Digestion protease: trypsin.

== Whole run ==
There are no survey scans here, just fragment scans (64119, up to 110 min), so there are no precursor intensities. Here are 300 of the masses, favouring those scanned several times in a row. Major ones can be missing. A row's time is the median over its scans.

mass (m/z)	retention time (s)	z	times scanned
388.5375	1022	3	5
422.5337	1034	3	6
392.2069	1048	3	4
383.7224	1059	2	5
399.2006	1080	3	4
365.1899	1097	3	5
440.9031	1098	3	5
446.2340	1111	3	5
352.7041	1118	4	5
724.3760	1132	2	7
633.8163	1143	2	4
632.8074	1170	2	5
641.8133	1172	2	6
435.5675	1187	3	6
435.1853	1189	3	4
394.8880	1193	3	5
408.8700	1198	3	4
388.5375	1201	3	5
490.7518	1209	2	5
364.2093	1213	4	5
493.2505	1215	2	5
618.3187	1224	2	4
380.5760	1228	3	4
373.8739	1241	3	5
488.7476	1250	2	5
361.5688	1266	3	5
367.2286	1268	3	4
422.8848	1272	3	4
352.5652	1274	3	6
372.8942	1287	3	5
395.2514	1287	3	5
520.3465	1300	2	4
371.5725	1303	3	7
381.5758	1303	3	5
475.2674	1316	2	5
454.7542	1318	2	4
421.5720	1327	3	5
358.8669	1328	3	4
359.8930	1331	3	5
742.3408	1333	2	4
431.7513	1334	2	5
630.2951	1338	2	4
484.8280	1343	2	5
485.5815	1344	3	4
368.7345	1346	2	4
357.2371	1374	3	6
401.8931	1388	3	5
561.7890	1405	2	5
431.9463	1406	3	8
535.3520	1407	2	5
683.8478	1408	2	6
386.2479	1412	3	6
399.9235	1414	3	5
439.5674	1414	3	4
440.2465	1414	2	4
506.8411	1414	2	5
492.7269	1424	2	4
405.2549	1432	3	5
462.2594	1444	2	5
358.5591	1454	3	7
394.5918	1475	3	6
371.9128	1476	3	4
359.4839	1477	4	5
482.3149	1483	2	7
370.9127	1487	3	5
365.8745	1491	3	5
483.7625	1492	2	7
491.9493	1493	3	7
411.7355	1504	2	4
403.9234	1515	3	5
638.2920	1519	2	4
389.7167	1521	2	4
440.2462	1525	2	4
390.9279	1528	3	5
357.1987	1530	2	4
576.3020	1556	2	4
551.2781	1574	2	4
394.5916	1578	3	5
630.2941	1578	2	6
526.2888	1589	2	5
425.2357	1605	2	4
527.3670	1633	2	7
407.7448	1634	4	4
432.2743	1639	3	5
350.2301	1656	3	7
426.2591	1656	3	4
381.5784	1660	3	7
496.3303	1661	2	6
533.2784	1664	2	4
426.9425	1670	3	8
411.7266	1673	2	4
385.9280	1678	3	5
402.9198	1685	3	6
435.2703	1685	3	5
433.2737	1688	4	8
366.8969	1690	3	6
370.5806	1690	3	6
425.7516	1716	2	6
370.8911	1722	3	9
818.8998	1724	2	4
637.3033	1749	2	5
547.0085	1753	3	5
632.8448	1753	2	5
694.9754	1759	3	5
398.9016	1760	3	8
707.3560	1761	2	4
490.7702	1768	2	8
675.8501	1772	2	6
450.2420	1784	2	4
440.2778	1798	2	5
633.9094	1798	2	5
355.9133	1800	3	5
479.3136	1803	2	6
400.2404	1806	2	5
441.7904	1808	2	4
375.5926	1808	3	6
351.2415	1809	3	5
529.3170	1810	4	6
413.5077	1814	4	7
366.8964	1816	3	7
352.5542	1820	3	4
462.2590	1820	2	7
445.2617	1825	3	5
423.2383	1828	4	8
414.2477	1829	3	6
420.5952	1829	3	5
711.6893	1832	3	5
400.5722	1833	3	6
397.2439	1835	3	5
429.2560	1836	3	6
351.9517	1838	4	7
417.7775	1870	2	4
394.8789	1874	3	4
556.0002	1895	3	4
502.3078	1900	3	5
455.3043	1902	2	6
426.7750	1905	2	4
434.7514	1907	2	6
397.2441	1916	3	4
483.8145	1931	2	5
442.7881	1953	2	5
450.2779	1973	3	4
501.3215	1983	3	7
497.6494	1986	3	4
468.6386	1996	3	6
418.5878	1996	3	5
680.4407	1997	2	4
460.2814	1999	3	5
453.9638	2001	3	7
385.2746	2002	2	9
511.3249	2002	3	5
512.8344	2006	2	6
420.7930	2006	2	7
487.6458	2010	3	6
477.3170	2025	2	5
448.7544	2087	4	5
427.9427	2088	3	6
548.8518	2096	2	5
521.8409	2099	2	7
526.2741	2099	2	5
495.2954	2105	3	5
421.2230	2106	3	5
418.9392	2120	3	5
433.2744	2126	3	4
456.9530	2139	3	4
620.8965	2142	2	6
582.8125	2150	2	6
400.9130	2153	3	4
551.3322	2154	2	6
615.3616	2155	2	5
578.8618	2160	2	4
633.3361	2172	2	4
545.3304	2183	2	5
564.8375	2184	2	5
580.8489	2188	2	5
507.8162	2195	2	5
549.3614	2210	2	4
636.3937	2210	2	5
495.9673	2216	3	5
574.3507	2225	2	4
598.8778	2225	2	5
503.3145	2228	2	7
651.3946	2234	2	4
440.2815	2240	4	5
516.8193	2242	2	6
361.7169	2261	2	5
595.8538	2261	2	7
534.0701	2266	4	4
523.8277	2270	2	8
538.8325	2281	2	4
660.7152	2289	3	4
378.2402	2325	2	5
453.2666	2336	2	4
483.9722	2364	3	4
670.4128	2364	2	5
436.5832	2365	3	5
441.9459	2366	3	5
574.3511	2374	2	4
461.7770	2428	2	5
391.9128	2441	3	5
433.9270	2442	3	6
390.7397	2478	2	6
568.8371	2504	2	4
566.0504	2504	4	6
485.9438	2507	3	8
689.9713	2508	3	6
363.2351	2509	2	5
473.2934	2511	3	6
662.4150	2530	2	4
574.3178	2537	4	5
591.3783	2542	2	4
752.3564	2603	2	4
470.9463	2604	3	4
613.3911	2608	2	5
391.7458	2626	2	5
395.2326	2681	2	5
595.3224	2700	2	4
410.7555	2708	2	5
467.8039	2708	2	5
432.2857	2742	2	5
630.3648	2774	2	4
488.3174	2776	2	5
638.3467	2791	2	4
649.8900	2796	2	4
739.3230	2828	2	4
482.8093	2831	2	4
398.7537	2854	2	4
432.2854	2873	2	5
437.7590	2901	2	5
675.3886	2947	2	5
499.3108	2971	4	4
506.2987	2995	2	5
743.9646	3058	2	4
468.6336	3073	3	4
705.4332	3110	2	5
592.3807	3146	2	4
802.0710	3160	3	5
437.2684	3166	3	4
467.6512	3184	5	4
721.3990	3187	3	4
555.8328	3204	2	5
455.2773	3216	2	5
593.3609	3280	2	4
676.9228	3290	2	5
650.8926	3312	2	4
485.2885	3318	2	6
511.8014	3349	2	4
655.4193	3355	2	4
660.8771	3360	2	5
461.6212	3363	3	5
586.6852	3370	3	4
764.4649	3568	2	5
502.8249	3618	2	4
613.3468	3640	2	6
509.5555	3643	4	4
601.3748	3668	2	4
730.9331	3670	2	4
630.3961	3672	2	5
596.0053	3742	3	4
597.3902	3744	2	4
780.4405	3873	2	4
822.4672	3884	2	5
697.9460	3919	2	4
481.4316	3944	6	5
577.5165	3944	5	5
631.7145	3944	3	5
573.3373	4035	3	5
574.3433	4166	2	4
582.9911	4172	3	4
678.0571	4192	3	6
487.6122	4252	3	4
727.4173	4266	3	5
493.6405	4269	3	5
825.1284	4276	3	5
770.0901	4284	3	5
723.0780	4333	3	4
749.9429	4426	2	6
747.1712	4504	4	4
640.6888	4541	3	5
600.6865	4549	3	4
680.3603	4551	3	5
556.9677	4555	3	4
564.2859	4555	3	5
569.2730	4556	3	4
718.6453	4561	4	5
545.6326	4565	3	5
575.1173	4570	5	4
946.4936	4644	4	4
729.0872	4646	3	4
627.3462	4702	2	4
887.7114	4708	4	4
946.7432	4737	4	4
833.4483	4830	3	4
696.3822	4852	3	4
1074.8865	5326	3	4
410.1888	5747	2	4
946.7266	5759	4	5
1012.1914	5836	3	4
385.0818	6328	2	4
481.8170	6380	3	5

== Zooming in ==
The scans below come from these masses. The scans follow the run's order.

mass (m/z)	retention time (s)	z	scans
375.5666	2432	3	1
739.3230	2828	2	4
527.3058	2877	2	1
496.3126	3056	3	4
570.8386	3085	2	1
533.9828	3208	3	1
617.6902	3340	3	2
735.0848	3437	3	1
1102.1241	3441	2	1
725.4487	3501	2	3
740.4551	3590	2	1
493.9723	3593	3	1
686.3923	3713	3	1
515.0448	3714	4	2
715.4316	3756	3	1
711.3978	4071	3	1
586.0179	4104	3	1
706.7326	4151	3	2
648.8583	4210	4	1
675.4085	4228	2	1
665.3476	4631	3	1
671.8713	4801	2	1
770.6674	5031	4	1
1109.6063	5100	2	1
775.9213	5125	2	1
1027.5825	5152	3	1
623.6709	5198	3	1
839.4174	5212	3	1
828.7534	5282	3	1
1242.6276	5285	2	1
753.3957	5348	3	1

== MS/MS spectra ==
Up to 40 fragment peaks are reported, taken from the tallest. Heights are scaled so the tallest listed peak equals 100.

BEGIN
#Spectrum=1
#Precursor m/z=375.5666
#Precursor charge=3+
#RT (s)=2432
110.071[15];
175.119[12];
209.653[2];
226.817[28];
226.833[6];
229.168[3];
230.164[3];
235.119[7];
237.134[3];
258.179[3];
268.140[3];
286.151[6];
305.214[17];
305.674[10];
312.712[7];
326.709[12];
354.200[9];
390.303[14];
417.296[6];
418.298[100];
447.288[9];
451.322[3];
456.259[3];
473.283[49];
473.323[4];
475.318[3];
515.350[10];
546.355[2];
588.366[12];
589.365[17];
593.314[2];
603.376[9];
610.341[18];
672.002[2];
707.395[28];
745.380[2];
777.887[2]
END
Best hit: [TMTpro]-LPHVAQR
Assignment confidence: near certain, 98%
Peaks accounted for: 110.071 imm(H); 175.119 y1+; 235.119 internal PH; 237.134 internal HV; 286.151 y2-NH3+; 305.214 whole tag; 305.674 y5++; 326.709 b3++; 354.200 y6++; 390.303 a1+; 418.298 b1+; 456.259 y4-NH3+; 473.283 y4+; 515.350 b2+; 593.314 y5-NH3+; 610.341 y5+; 707.395 y6+

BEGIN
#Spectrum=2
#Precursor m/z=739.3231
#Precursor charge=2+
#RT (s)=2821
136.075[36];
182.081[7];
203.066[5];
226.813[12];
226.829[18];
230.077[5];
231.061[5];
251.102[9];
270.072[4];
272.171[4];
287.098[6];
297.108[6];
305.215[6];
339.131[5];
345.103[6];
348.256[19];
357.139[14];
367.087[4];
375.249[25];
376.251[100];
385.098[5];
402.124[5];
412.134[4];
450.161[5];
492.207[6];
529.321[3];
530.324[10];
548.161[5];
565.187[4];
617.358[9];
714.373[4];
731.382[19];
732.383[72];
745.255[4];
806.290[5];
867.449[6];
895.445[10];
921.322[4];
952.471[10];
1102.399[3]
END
Best hit: [TMTpro]-APGSDYGNDDY
Assignment confidence: near certain, 99%
Peaks accounted for: 136.075 imm(Y); 182.081 y1+; 203.066 internal SD; 230.077 internal ND; 231.061 internal DD; 287.098 internal GND; 297.108 y2+; 305.215 whole tag; 345.103 internal NDD; 348.256 a1+; 357.139 internal PGSD; 376.251 b1+; 402.124 internal GNDD; 412.134 y3+; 450.161 internal DYGN; 530.324 b3+; 565.187 y5-H2O+; 617.358 b4+; 714.373 b5-H2O+; 732.383 b5+; 867.449 a6+; 895.445 b6+; 952.471 b7+; 1102.399 y10+

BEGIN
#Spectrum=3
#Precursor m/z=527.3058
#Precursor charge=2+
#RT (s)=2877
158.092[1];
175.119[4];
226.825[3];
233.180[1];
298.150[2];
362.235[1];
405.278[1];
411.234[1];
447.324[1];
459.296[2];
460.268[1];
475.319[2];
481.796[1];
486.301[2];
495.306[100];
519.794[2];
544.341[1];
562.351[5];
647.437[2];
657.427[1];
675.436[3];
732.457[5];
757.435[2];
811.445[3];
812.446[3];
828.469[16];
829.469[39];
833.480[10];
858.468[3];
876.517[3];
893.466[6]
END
Best hit: [TMTpro]-GLSLGM[Oxidation]R
Assignment confidence: very likely, 90%
Peaks accounted for: 158.092 y1-NH3+; 175.119 y1+; 362.235 b1+; 447.324 a2+; 475.319 b2+; 495.306 prec-CH4SO++; 544.341 b3-H2O+; 562.351 b3+; 647.437 a4+; 657.427 b4-H2O+; 675.436 b4+; 732.457 b5+

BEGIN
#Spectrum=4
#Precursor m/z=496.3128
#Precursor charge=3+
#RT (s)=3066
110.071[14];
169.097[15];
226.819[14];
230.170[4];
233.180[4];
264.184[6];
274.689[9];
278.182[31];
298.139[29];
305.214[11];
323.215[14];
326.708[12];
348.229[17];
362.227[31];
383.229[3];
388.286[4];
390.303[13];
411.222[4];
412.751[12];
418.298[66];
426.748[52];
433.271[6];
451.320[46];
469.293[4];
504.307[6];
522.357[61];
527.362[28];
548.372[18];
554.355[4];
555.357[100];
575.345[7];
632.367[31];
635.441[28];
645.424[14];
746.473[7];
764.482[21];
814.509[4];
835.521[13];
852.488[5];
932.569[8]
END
Best hit: [TMTpro]-LHPAEIAK[TMTpro]
Assignment confidence: near certain, 99%
Peaks accounted for: 110.071 imm(H); 169.097 internal PA; 278.182 b2++; 298.139 internal PAE; 305.214 whole tag; 326.708 b3++; 362.227 b4++; 390.303 a1+; 411.222 internal PAEI; 418.298 b1+; 426.748 b5++; 451.320 y1+; 522.357 y2+; 527.362 a2+; 555.357 b2+; 635.441 y3+; 746.473 y4-H2O+; 764.482 y4+; 835.521 y5+; 852.488 b5+; 932.569 y6+

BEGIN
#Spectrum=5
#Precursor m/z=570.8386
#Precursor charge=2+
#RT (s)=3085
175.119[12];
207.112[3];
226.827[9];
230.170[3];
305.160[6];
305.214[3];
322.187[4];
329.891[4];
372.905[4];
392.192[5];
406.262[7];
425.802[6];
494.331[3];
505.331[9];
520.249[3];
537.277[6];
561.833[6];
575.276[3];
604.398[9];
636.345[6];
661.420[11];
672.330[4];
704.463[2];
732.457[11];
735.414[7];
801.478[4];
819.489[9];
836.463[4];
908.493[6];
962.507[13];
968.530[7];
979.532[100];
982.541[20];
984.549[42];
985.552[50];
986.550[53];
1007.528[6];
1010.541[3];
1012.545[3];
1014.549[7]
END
Best hit: [TMTpro]-TVVGASFR
Assignment confidence: near certain, 99%
Peaks accounted for: 175.119 y1+; 305.160 y2-NH3+; 305.214 whole tag; 322.187 y2+; 392.192 y3-NH3+; 406.262 b1+; 505.331 b2+; 520.249 y5-NH3+; 537.277 y5+; 561.833 prec-H2O++; 604.398 b3+; 636.345 y6+; 661.420 b4+; 704.463 a5+; 732.457 b5+; 735.414 y7+; 801.478 b6-H2O+; 819.489 b6+

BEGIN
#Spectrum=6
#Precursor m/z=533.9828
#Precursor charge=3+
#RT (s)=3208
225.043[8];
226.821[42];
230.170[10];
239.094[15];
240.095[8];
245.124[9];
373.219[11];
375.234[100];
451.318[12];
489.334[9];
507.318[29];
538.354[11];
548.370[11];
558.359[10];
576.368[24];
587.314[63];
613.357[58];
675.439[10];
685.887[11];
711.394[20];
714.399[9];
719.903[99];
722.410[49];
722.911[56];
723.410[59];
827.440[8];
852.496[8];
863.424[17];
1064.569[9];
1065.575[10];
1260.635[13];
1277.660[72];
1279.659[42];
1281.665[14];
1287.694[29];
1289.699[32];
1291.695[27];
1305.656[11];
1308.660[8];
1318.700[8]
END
Best hit: [TMTpro]-K[TMTpro]FEPDLSR
Assignment confidence: very likely, 90%
Peaks accounted for: 245.124 y2-NH3+; 375.234 y3+; 507.318 b3++; 587.314 y5+; 613.357 b5++; 863.424 y7+

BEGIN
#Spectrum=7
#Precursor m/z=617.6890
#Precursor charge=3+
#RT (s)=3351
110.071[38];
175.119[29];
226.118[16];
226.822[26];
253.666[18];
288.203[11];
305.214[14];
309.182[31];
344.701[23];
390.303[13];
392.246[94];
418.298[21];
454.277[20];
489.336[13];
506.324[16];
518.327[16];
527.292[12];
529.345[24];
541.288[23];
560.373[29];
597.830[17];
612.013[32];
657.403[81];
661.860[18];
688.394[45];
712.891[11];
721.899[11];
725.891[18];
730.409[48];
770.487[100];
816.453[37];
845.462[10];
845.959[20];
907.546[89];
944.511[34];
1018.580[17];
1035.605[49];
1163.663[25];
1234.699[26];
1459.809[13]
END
Best hit: [TMTpro]-SPQAQQHLQQLLR
Assignment confidence: near certain, 99%
Peaks accounted for: 110.071 imm(H); 175.119 y1+; 226.118 internal PQ; 288.203 y2+; 305.214 whole tag; 392.246 b1+; 454.277 y7++; 529.345 y4+; 541.288 b7++; 597.830 b8++; 612.013 prec-NH3+++; 657.403 y5+; 661.860 b9++; 688.394 b4+; 721.899 y12-NH3++; 725.891 b10++; 730.409 y12++; 770.487 y6+; 816.453 b5+; 907.546 y7+; 944.511 b6+; 1018.580 y8-NH3+; 1035.605 y8+; 1163.663 y9+; 1234.699 y10+; 1459.809 y12+

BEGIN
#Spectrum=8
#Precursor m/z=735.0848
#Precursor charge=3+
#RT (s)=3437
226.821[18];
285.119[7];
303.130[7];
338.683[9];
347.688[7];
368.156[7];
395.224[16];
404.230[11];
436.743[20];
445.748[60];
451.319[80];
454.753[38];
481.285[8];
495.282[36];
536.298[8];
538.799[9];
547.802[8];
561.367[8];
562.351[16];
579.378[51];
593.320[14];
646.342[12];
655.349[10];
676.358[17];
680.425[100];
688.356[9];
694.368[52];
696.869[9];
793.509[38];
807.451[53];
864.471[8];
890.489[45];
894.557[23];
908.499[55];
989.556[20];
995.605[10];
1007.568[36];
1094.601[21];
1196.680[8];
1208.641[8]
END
Best hit: [TMTpro]-SGSGTLTVSNTTLTQK[TMTpro]
Assignment confidence: near certain, 99%
Peaks accounted for: 285.119 internal SNT-H2O; 303.130 internal SNT; 451.319 y1+; 536.298 b3+; 561.367 y2-H2O+; 562.351 y2-NH3+; 579.378 y2+; 593.320 b4+; 676.358 b5-H2O+; 680.425 y3+; 694.368 b5+; 793.509 y4+; 807.451 b6+; 890.489 b7-H2O+; 894.557 y5+; 908.499 b7+; 989.556 b8-H2O+; 995.605 y6+; 1007.568 b8+; 1094.601 b9+; 1196.680 y8+; 1208.641 b10+

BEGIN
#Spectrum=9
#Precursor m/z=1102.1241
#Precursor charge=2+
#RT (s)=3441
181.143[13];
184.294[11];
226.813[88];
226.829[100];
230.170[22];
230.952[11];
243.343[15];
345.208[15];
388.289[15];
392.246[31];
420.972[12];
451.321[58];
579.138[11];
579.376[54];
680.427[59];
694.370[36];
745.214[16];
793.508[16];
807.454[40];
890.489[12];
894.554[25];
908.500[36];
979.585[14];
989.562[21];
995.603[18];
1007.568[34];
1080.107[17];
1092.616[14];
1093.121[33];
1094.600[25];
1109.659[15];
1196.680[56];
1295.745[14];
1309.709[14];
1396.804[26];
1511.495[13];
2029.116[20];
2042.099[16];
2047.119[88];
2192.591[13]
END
The same neutral mass as scan 8, at another charge and at about the same time. Shared peaks include scan 8's b9+, y1+, y2+, y3+, y4+, y5+, y6+ and y8+.
Best hit: [TMTpro]-SGSGTLTVSNTTLTQK[TMTpro]
Assignment confidence: near certain, 99%
Peaks accounted for: 392.246 b1+; 451.321 y1+; 579.376 y2+; 680.427 y3+; 694.370 b5+; 793.508 y4+; 807.454 b6+; 890.489 b7-H2O+; 894.554 y5+; 908.500 b7+; 989.562 b8-H2O+; 995.603 y6+; 1007.568 b8+; 1092.616 y7-NH3+; 1093.121 prec-H2O++; 1094.600 b9+; 1109.659 y7+; 1196.680 y8+; 1295.745 y9+; 1396.804 y10+

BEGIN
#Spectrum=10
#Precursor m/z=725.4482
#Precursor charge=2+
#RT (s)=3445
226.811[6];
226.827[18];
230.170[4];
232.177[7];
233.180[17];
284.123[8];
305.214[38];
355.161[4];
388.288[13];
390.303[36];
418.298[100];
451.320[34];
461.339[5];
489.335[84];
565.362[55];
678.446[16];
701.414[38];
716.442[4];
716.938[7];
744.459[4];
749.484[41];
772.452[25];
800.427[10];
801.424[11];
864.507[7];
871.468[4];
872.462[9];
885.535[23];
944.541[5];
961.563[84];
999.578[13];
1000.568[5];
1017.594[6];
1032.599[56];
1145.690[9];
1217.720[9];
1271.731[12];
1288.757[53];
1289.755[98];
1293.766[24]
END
Best hit: [TMTpro]-IAPDAINK[TMTpro]
Assignment confidence: near certain, 99%
Peaks accounted for: 284.123 internal APD; 305.214 whole tag; 355.161 internal APDA; 390.303 a1+; 418.298 b1+; 451.320 y1+; 461.339 a2+; 489.335 b2+; 565.362 y2+; 678.446 y3+; 701.414 b4+; 716.442 prec-H2O++; 716.938 prec-NH3++; 744.459 a5+; 749.484 y4+; 772.452 b5+; 864.507 y5+; 885.535 b6+; 944.541 y6-NH3+; 961.563 y6+; 999.578 b7+; 1032.599 y7+

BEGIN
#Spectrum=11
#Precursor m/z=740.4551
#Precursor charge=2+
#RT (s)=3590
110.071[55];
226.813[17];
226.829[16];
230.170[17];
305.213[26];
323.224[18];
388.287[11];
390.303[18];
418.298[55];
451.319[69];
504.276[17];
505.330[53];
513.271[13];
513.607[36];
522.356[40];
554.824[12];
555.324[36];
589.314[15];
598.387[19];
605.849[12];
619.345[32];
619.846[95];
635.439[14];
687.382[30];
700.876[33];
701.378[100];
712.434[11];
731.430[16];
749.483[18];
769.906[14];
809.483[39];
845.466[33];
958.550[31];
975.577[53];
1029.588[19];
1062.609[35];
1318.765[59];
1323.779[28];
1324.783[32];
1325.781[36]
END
Best hit: [TMTpro]-LSPENIAK[TMTpro]
Assignment confidence: likely, 75%
Other possibilities: [TMTpro]-LSPENLAK[TMTpro], long shot, 20%
Leucine and isoleucine cannot be told apart here.
Peaks accounted for (first sequence): 305.213 whole tag; 390.303 a1+; 418.298 b1+; 451.319 y1+; 505.330 b2+; 522.356 y2+; 635.439 y3+; 731.430 b4+; 749.483 y4+; 845.466 b5+; 958.550 b6+; 975.577 y6+; 1029.588 b7+; 1062.609 y7+

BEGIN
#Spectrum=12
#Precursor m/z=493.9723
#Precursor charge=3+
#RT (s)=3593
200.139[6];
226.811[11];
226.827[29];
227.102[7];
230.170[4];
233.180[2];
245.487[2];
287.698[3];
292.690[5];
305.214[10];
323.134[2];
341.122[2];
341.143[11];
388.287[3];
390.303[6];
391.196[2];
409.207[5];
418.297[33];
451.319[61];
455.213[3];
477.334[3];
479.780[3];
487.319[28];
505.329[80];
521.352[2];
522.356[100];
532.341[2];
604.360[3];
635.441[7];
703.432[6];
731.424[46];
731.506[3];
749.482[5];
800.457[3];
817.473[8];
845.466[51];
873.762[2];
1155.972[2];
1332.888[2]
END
Best hit: [TMTpro]-LSPENIAK[TMTpro]
Assignment confidence: likely, 75%
Other possibilities: [TMTpro]-LSPENLAK[TMTpro], long shot, 20%
Leucine and isoleucine cannot be told apart here.
Peaks accounted for (first sequence): 227.102 internal PE; 305.214 whole tag; 323.134 internal PEN-H2O; 341.143 internal PEN; 390.303 a1+; 418.297 b1+; 451.319 y1+; 477.334 a2+; 479.780 y6-NH3++; 487.319 b2-H2O+; 505.329 b2+; 522.356 y2+; 635.441 y3+; 703.432 a4+; 731.424 b4+; 749.482 y4+; 817.473 a5+; 845.466 b5+

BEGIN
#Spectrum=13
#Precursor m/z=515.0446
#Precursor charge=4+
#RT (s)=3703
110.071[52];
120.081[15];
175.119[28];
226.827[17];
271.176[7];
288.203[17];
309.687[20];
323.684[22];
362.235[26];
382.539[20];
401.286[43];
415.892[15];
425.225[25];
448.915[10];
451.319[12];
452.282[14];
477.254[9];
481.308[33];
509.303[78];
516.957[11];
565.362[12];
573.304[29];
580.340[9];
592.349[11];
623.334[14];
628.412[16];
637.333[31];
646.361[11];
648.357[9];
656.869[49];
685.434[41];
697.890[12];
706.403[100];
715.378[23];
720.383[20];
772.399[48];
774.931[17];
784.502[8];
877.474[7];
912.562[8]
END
Best hit: [TMTpro]-GFHVERDQVGNILIR
Assignment confidence: near certain, 99%
Peaks accounted for: 110.071 imm(H); 120.081 imm(F); 175.119 y1+; 271.176 y2-NH3+; 288.203 y2+; 323.684 b3++; 362.235 b1+; 382.539 b7+++; 401.286 y3+; 425.225 b8+++; 477.254 b10+++; 481.308 a2+; 509.303 b2+; 516.957 y13+++; 573.304 b7++; 592.349 y10++; 628.412 y5+; 637.333 b8++; 646.361 b3+; 648.357 y11-NH3++; 656.869 y11++; 685.434 y6+; 697.890 y12-NH3++; 706.403 y12++; 715.378 b10++; 772.399 b11++; 774.931 y13++; 784.502 y7+; 912.562 y8+

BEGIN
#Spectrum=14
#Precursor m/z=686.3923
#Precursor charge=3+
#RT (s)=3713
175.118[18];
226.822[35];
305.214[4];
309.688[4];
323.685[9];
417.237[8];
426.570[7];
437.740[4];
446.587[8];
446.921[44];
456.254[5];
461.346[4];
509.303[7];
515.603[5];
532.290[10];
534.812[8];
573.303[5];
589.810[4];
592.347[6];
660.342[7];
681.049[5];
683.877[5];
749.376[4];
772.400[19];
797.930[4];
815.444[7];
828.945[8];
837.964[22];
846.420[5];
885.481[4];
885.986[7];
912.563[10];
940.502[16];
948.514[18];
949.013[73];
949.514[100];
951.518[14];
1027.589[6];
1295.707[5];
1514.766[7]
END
Same neutral mass as scan 13, in a different charge state and at about the same time. The peaks in common include scan 13's b2+, b3++, b7++, b11++, y1+, y8+ and y10++.
Best hit: [TMTpro]-GFHVERDQVGNILIR
Assignment confidence: near certain, 99%
Peaks accounted for: 175.118 y1+; 305.214 whole tag; 323.685 b3++; 437.740 b5++; 509.303 b2+; 573.303 b7++; 592.347 y10++; 772.400 b11++; 828.945 b12++; 885.481 b13++; 885.986 b13++ iso1; 912.563 y8+; 1027.589 y9+; 1295.707 y11-NH3+

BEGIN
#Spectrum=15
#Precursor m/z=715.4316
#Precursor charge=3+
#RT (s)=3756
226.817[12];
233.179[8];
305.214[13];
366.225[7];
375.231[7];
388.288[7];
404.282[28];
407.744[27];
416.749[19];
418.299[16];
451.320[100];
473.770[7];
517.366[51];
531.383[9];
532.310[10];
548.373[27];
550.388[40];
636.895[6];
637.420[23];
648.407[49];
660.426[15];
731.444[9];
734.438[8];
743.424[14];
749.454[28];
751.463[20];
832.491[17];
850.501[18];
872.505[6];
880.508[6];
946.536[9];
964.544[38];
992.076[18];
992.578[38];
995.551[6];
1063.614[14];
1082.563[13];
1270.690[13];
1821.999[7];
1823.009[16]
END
Best hit: [TMTpro]-LIEPDYEK[TMTpro]PK[TMTpro]
Assignment confidence: near certain, 99%
Peaks accounted for: 305.214 whole tag; 418.299 b1+; 451.320 y1+; 531.383 b2+; 548.373 y2+; 636.895 y5++; 660.426 b3+; 872.505 b5+
Likely co-fragmented peptide: [TMTpro]-VIMTTNVSDENSVK[TMTpro], 3+, precursor 715.73. Ions: 517.366 b2+; 550.388 y2+; 637.420 y3+; 648.407 b3+; 749.454 b4+; 751.463 y4+; 850.501 b5+; 880.508 y5+; 964.544 b6+; 1063.614 b7+; 1082.563 y7+

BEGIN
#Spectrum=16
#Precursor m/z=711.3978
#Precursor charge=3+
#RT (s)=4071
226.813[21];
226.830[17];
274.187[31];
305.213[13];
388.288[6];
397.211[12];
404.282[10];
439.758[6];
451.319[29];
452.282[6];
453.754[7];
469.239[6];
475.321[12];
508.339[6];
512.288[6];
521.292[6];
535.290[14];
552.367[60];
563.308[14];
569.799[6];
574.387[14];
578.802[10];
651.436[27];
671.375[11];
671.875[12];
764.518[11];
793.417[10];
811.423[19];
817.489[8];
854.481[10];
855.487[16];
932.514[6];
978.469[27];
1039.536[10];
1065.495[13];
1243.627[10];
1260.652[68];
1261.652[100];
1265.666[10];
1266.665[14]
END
Best hit: [TMTpro]-SGNFTLDGSGQLVTK[TMTpro]
Assignment confidence: near certain, 99%
Peaks accounted for: 305.213 whole tag; 451.319 y1+; 552.367 y2+; 563.308 b3+; 651.436 y3+; 764.518 y4+; 793.417 b5-H2O+; 811.423 b5+; 1039.536 b7+

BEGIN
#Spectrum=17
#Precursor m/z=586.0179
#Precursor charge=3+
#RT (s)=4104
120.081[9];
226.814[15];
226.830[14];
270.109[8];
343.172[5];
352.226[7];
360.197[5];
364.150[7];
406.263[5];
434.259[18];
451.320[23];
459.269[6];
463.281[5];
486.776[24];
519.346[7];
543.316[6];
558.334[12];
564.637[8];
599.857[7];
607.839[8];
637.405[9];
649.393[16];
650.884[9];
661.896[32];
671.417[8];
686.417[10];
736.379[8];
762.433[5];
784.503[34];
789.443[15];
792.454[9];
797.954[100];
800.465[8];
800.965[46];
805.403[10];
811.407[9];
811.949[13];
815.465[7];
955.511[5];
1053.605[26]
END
Best hit: [TMTpro]-EIRPGDLIVVAGGR
Assignment confidence: near certain, 99%
Peaks accounted for: 270.109 internal PGD; 343.172 y4-NH3+; 352.226 b3++; 360.197 y4+; 406.263 a1+; 434.259 b1+; 459.269 y5+; 486.776 b6++; 519.346 a2+; 543.316 b7++; 558.334 y6+; 599.857 b8++; 649.393 b9++; 661.896 y13++; 671.417 y7+; 686.417 b3-NH3+; 784.503 y8+; 955.511 b6-NH3+; 1053.605 y11+

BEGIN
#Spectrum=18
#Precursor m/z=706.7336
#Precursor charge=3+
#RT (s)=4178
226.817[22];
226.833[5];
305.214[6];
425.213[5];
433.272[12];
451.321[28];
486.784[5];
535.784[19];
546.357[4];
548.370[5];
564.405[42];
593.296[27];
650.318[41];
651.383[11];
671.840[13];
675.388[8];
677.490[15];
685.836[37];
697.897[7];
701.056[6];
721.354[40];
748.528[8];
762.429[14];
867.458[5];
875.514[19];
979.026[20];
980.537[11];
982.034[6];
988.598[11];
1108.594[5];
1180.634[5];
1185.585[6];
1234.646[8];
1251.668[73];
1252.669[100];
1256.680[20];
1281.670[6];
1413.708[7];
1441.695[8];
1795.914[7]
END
Best hit: [TMTpro]-RFFAEDDNAAILK[TMTpro]
Assignment confidence: near certain, 99%
Peaks accounted for: 305.214 whole tag; 451.321 y1+; 535.784 b6++; 564.405 y2+; 593.296 b7++; 650.318 b8++; 677.490 y3+; 685.836 b9++; 701.056 prec-NH3+++; 721.354 b10++; 748.528 y4+; 1185.585 b7+; 1413.708 a10+; 1441.695 b10+
Likely co-fragmented peptide: [TMTpro]-QLSELIYSR, 2+, precursor 706.91. Ions: 425.213 y3+; 546.357 b2+; 651.383 y5+; 762.429 b4+; 867.458 y7+; 875.514 b5+; 980.537 y8+; 988.598 b6+

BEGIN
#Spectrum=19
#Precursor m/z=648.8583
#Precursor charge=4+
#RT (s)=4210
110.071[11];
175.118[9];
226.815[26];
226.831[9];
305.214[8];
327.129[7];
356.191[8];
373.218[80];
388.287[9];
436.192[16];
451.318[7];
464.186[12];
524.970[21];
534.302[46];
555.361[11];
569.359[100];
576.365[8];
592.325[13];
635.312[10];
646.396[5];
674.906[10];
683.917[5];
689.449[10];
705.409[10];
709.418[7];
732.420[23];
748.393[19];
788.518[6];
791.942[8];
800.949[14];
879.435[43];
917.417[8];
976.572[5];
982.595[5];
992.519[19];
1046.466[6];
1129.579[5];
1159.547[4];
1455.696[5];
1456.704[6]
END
Best hit: [TMTpro]-SAELK[TMTpro]PGGN[Deamidated]HIMLFDPTR
Assignment confidence: near certain, 99%
Peaks accounted for: 110.071 imm(H); 175.118 y1+; 305.214 whole tag; 327.129 internal PGGN[Deamidated]; 356.191 y3-NH3+; 373.218 y3+; 464.186 internal PGGN[Deamidated]H; 534.302 b10+++; 569.359 b5++; 592.325 b3+; 635.312 y5+; 646.396 b7++; 674.906 b8++; 705.409 b4+; 732.420 b9++; 748.393 y6+; 791.942 b10-H2O++; 800.949 b10++; 879.435 y7+; 992.519 y8+; 1129.579 y9+; 1455.696 y13+; 1456.704 y13+ iso1

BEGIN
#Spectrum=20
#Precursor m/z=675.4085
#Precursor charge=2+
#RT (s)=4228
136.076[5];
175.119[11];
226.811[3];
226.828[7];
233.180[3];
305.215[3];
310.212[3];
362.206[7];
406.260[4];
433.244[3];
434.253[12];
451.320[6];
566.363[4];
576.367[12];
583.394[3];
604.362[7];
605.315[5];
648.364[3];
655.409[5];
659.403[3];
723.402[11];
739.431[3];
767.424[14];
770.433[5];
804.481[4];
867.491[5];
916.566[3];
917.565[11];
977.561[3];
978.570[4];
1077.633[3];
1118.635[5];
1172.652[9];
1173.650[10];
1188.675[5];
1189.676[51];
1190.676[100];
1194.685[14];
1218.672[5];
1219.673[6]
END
Best hit: [TMTpro]-EIGYPLVVR
Assignment confidence: near certain, 99%
Peaks accounted for: 136.076 imm(Y); 175.119 y1+; 305.215 whole tag; 310.212 internal PLV; 406.260 a1+; 434.253 b1+; 566.363 y5-NH3+; 576.367 a3+; 583.394 y5+; 604.362 b3+; 739.431 a4+; 767.424 b4+; 916.566 y8+; 977.561 b6+

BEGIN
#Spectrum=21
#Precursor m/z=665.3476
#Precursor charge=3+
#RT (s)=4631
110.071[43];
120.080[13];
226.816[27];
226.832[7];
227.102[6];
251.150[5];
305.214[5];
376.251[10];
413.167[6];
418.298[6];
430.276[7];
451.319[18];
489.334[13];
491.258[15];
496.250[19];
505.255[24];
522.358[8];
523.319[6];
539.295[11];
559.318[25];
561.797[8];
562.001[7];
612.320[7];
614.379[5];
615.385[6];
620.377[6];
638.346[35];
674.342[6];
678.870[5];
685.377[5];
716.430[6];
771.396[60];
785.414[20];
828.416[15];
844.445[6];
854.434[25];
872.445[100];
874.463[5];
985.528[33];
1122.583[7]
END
Best hit: [TMTpro]-AFDFSHLTPDEALAR
Assignment confidence: near certain, 99%
Peaks accounted for: 110.071 imm(H); 120.080 imm(F); 251.150 internal HL; 305.214 whole tag; 376.251 b1+; 413.167 internal PDEA; 430.276 y4+; 496.250 b6-H2O++; 505.255 b6++; 523.319 b2+; 559.318 y5+; 561.797 b7++; 612.320 b8++; 638.346 b3+; 674.342 y6+; 771.396 y7+; 785.414 b4+; 844.445 a5+; 854.434 b5-H2O+; 872.445 b5+; 985.528 y9+; 1122.583 b7+

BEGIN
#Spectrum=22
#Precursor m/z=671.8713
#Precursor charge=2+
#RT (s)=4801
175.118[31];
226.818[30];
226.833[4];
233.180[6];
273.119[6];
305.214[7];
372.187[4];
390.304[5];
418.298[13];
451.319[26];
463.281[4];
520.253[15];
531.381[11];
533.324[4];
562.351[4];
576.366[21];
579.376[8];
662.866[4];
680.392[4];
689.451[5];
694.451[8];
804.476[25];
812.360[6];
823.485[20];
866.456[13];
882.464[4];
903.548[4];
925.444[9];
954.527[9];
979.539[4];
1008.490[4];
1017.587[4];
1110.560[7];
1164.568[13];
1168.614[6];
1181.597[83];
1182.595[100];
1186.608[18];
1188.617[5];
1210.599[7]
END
Best hit: [TMTpro]-LLYEMVDR
Assignment confidence: near certain, 99%
Peaks accounted for: 175.118 y1+; 273.119 y2-NH3+; 305.214 whole tag; 372.187 y3-NH3+; 390.304 a1+; 418.298 b1+; 520.253 y4+; 531.381 b2+; 662.866 prec-H2O++; 694.451 b3+; 812.360 y6+; 823.485 b4+; 925.444 y7+; 954.527 b5+; 1168.614 b7+

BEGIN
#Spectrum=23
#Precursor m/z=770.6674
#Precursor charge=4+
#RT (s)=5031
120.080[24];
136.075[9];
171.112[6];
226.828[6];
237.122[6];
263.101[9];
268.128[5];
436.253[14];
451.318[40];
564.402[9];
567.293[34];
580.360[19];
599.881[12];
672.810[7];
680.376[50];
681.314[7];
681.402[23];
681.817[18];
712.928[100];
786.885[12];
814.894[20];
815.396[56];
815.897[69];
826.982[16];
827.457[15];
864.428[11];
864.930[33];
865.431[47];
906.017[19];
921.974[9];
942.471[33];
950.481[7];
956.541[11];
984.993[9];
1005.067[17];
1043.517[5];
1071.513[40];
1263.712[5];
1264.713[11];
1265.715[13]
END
Best hit: [TMTpro]-MMLFDEPTSALDPELRHEVLK[TMTpro]
Assignment confidence: near certain, 99%
Peaks accounted for: 120.080 imm(F); 263.101 internal FD; 436.253 b1+; 451.318 y1+; 564.402 y2+; 567.293 b2+; 599.881 y7++; 680.376 b3+; 712.928 y9++; 826.982 y11++; 906.017 y13++; 942.471 b5+; 956.541 y14++; 1005.067 y15++; 1043.517 a6+; 1071.513 b6+

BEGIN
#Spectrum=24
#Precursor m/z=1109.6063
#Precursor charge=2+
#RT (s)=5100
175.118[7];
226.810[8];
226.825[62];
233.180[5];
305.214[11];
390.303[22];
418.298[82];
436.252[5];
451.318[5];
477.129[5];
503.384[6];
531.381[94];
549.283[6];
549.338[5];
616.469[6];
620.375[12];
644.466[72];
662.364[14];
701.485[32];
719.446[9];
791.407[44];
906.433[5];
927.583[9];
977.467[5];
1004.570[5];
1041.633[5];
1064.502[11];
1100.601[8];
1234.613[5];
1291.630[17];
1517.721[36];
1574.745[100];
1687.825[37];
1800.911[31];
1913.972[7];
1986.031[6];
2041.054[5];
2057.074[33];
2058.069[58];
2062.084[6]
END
Best hit: [TMTpro]-LLIGPEGGLSADEIAMTAR
Assignment confidence: near certain, 99%
Peaks accounted for: 175.118 y1+; 305.214 whole tag; 390.303 a1+; 418.298 b1+; 503.384 a2+; 531.381 b2+; 549.283 y5+; 616.469 a3+; 644.466 b3+; 662.364 y6+; 701.485 b4+; 791.407 y7+; 906.433 y8+; 927.583 b6+; 977.467 y9+; 1041.633 b8+; 1064.502 y10+; 1100.601 prec-H2O++; 1234.613 y12+; 1291.630 y13+; 1517.721 y15+; 1574.745 y16+; 1687.825 y17+; 1800.911 y18+

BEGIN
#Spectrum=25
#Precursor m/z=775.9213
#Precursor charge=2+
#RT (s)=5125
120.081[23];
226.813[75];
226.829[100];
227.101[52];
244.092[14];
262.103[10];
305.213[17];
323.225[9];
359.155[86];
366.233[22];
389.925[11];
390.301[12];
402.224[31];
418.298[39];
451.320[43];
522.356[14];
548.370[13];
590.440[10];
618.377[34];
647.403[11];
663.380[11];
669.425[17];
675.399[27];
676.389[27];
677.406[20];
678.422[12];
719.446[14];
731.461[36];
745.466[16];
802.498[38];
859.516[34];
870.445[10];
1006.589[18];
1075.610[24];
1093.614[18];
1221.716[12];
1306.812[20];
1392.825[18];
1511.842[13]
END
Best hit: [TMTpro]-IAELAGFSVPEN
Assignment confidence: near certain, 99%
Peaks accounted for: 120.081 imm(F); 244.092 y2-H2O+; 262.103 y2+; 305.213 whole tag; 359.155 y3+; 390.301 a1+; 418.298 b1+; 618.377 b3+; 731.461 b4+; 802.498 b5+; 859.516 b6+; 1006.589 b7+; 1075.610 b8-H2O+; 1093.614 b8+

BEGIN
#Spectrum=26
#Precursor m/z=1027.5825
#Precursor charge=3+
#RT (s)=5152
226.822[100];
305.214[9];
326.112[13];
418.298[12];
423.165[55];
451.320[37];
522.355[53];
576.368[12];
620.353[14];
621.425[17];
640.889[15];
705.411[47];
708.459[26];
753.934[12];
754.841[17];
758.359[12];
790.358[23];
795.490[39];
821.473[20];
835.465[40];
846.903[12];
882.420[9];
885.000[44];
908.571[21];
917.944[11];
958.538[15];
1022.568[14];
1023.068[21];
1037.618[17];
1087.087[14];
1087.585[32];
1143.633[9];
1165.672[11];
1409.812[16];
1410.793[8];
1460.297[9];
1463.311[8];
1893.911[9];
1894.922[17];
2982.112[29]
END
Best hit: [TMTpro]-LSDK[TMTpro]VEEPYVFQELSSVAK[TMTpro]
Assignment confidence: near certain, 99%
Peaks accounted for: 305.214 whole tag; 418.298 b1+; 451.320 y1+; 522.355 y2+; 576.368 b5++; 620.353 b3+; 621.425 y3+; 640.889 b6++; 705.411 b7++; 708.459 y4+; 753.934 b8++; 795.490 y5+; 835.465 b9++; 885.000 b10++; 908.571 y6+; 958.538 b11++; 1022.568 b12++; 1023.068 b12++ iso1; 1037.618 y7+; 1087.087 b13++; 1087.585 b13++ iso1; 1143.633 b14++; 1165.672 y8+; 1409.812 b7+

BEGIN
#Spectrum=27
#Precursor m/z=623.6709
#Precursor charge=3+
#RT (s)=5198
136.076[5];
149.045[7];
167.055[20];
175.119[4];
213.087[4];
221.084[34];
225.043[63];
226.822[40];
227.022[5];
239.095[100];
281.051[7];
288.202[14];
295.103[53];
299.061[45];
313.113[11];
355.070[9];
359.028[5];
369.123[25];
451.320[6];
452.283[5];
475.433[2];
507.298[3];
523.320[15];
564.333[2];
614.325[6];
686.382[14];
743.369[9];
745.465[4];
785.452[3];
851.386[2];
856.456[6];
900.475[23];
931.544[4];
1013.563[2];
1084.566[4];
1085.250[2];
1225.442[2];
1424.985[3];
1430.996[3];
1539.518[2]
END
Best hit: [TMTpro]-FAYVDILQ[Deamidated]NPDIR
Assignment confidence: near certain, 98%
Peaks accounted for: 136.076 imm(Y); 175.119 y1+; 288.202 y2+; 452.283 b1+; 523.320 b2+; 614.325 y5+; 686.382 b3+; 743.369 y6+; 785.452 b4+; 856.456 y7+; 900.475 b5+; 1013.563 b6+; 1084.566 y9+

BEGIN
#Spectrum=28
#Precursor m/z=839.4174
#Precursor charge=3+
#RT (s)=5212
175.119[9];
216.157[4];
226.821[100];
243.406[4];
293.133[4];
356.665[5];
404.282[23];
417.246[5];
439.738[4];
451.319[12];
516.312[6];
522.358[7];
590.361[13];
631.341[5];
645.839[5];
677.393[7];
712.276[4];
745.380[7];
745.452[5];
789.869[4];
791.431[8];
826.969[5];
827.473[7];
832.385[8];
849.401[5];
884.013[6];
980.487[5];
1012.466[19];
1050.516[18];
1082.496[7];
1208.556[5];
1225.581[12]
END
Best hit: [TMTpro]-VWSNSGDLQNVYW[Dioxidation]DVLER
Assignment confidence: very likely, 90%
Peaks accounted for: 175.119 y1+; 404.282 b1+; 417.246 y3+; 516.312 y4+; 590.361 b2+; 631.341 y5+; 677.393 b3+; 791.431 b4+; 832.385 y6-NH3+; 849.401 y6+; 1012.466 y7+; 1050.516 b7+; 1208.556 y9-NH3+; 1225.581 y9+

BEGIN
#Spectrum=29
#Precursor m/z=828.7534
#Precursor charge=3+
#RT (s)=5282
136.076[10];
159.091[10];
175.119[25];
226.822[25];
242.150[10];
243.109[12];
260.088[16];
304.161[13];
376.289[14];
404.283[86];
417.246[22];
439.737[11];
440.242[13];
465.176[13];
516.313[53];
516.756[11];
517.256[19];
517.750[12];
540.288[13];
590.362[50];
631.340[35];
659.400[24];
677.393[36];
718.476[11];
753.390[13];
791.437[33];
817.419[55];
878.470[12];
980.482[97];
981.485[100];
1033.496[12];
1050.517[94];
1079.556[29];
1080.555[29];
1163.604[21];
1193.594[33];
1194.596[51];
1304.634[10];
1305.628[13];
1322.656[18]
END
Compared with scan 28, this peptide measures about 31.99 Da lighter. The peaks in common include that scan's b2+, b3+, b4+, b7+, y1+, y3+, y4+ and y5+. Shifted by that mass: scan 28's y6+ to 817.419, y7+ to 980.482, y9+ to 1193.594.
Best hit: [TMTpro]-VWSNSGDLQNVYWDVLER
Assignment confidence: near certain, 99%
Peaks accounted for: 136.076 imm(Y); 159.091 imm(W); 175.119 y1+; 242.150 internal LQ; 243.109 internal QN; 260.088 internal SGD; 304.161 y2+; 376.289 a1+; 404.283 b1+; 417.246 y3+; 465.176 internal YWD; 516.313 y4+; 590.362 b2+; 631.340 y5+; 677.393 b3+; 791.437 b4+; 817.419 y6+; 878.470 b5+; 980.482 y7+; 981.485 y7+ iso1; 1033.496 b7-NH3+; 1050.517 b7+; 1079.556 y8+; 1080.555 y8+ iso1; 1163.604 b8+; 1193.594 y9+; 1304.634 y10-NH3+; 1305.628 y10-NH3+ iso1

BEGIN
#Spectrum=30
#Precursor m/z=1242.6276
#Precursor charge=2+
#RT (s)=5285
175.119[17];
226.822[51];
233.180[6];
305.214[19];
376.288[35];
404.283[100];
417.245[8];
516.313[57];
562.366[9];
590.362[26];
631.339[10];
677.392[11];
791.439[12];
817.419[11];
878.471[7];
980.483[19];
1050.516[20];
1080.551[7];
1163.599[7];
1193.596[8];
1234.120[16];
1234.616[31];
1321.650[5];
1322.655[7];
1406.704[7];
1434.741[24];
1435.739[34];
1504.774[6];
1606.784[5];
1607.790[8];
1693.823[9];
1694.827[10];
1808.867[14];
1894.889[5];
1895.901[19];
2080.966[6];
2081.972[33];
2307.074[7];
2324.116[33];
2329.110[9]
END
Same neutral mass as scan 29, at another charge and at about the same time. The peaks in common include scan 29's b8+, y1+, y3+, y4+, y5+, y6+, y7+ and y9+.
Best hit: [TMTpro]-VWSNSGDLQNVYWDVLER
Assignment confidence: near certain, 99%
Peaks accounted for: 175.119 y1+; 305.214 whole tag; 376.288 a1+; 404.283 b1+; 417.245 y3+; 516.313 y4+; 562.366 a2+; 590.362 b2+; 631.339 y5+; 677.392 b3+; 791.439 b4+; 817.419 y6+; 878.471 b5+; 980.483 y7+; 1050.516 b7+; 1163.599 b8+; 1193.596 y9+; 1234.120 prec-NH3++; 1234.616 prec-NH3++ iso1; 1321.650 y10+; 1322.655 y10+ iso1; 1434.741 y11+; 1435.739 y11+ iso1; 1504.774 b11+; 1606.784 y13+; 1607.790 y13+ iso1; 1693.823 y14+; 1694.827 y14+ iso1; 1894.889 y16+; 2080.966 y17+

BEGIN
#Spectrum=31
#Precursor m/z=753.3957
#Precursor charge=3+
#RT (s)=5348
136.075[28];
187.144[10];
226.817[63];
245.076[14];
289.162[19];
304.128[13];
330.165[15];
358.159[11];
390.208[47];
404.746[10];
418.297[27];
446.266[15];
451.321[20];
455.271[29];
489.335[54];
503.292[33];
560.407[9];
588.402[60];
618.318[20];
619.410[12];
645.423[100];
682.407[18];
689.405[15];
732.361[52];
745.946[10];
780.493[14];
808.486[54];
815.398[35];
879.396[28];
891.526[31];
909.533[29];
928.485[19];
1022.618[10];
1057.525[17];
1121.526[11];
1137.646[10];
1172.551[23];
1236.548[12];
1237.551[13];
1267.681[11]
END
Best hit: [TMTpro]-LAVGYTLDELM[Oxidation]NDITGGR
Assignment confidence: near certain, 99%
Peaks accounted for: 136.075 imm(Y); 245.076 internal DE; 289.162 y3+; 330.165 internal TLD; 358.159 internal LDE; 390.208 y4+; 418.297 b1+; 489.335 b2+; 503.292 y5+; 560.407 a3+; 588.402 b3+; 618.318 y6+; 645.423 b4+; 732.361 y7+; 780.493 a5+; 808.486 b5+; 815.398 y8-CH4SO+; 879.396 y8+; 891.526 b6-H2O+; 909.533 b6+; 928.485 y9-CH4SO+; 1022.618 b7+; 1057.525 y10-CH4SO+; 1121.526 y10+; 1137.646 b8+; 1172.551 y11-CH4SO+; 1236.548 y11+; 1237.551 y11+ iso1

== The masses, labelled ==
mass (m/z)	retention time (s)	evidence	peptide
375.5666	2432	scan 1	[TMTpro]-LPHVAQR
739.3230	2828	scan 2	[TMTpro]-APGSDYGNDDY
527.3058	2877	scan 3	[TMTpro]-GLSLGM[Oxidation]R
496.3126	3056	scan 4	[TMTpro]-LHPAEIAK[TMTpro]
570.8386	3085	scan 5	[TMTpro]-TVVGASFR
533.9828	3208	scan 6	[TMTpro]-K[TMTpro]FEPDLSR
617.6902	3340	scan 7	[TMTpro]-SPQAQQHLQQLLR
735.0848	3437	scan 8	[TMTpro]-SGSGTLTVSNTTLTQK[TMTpro]
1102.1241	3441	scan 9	[TMTpro]-SGSGTLTVSNTTLTQK[TMTpro]
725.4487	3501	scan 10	[TMTpro]-IAPDAINK[TMTpro]
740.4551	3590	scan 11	[TMTpro]-LSPENIAK[TMTpro] (I or L uncertain)
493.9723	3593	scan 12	[TMTpro]-LSPENIAK[TMTpro] (I or L uncertain)
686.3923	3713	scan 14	[TMTpro]-GFHVERDQVGNILIR
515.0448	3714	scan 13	[TMTpro]-GFHVERDQVGNILIR
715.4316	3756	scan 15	[TMTpro]-LIEPDYEK[TMTpro]PK[TMTpro]
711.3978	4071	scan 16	[TMTpro]-SGNFTLDGSGQLVTK[TMTpro]
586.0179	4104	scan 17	[TMTpro]-EIRPGDLIVVAGGR
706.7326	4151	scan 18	[TMTpro]-RFFAEDDNAAILK[TMTpro]
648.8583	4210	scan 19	[TMTpro]-SAELK[TMTpro]PGGN[Deamidated]HIMLFDPTR
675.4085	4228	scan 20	[TMTpro]-EIGYPLVVR
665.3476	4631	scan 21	[TMTpro]-AFDFSHLTPDEALAR
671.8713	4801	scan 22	[TMTpro]-LLYEMVDR
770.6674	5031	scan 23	[TMTpro]-MMLFDEPTSALDPELRHEVLK[TMTpro]
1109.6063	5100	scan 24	[TMTpro]-LLIGPEGGLSADEIAMTAR
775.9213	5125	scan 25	[TMTpro]-IAELAGFSVPEN
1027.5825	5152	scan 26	[TMTpro]-LSDK[TMTpro]VEEPYVFQELSSVAK[TMTpro]
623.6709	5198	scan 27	[TMTpro]-FAYVDILQ[Deamidated]NPDIR
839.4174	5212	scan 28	[TMTpro]-VWSNSGDLQNVYW[Dioxidation]DVLER
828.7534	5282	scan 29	[TMTpro]-VWSNSGDLQNVYWDVLER
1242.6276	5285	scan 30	[TMTpro]-VWSNSGDLQNVYWDVLER
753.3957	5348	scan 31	[TMTpro]-LAVGYTLDELM[Oxidation]NDITGGR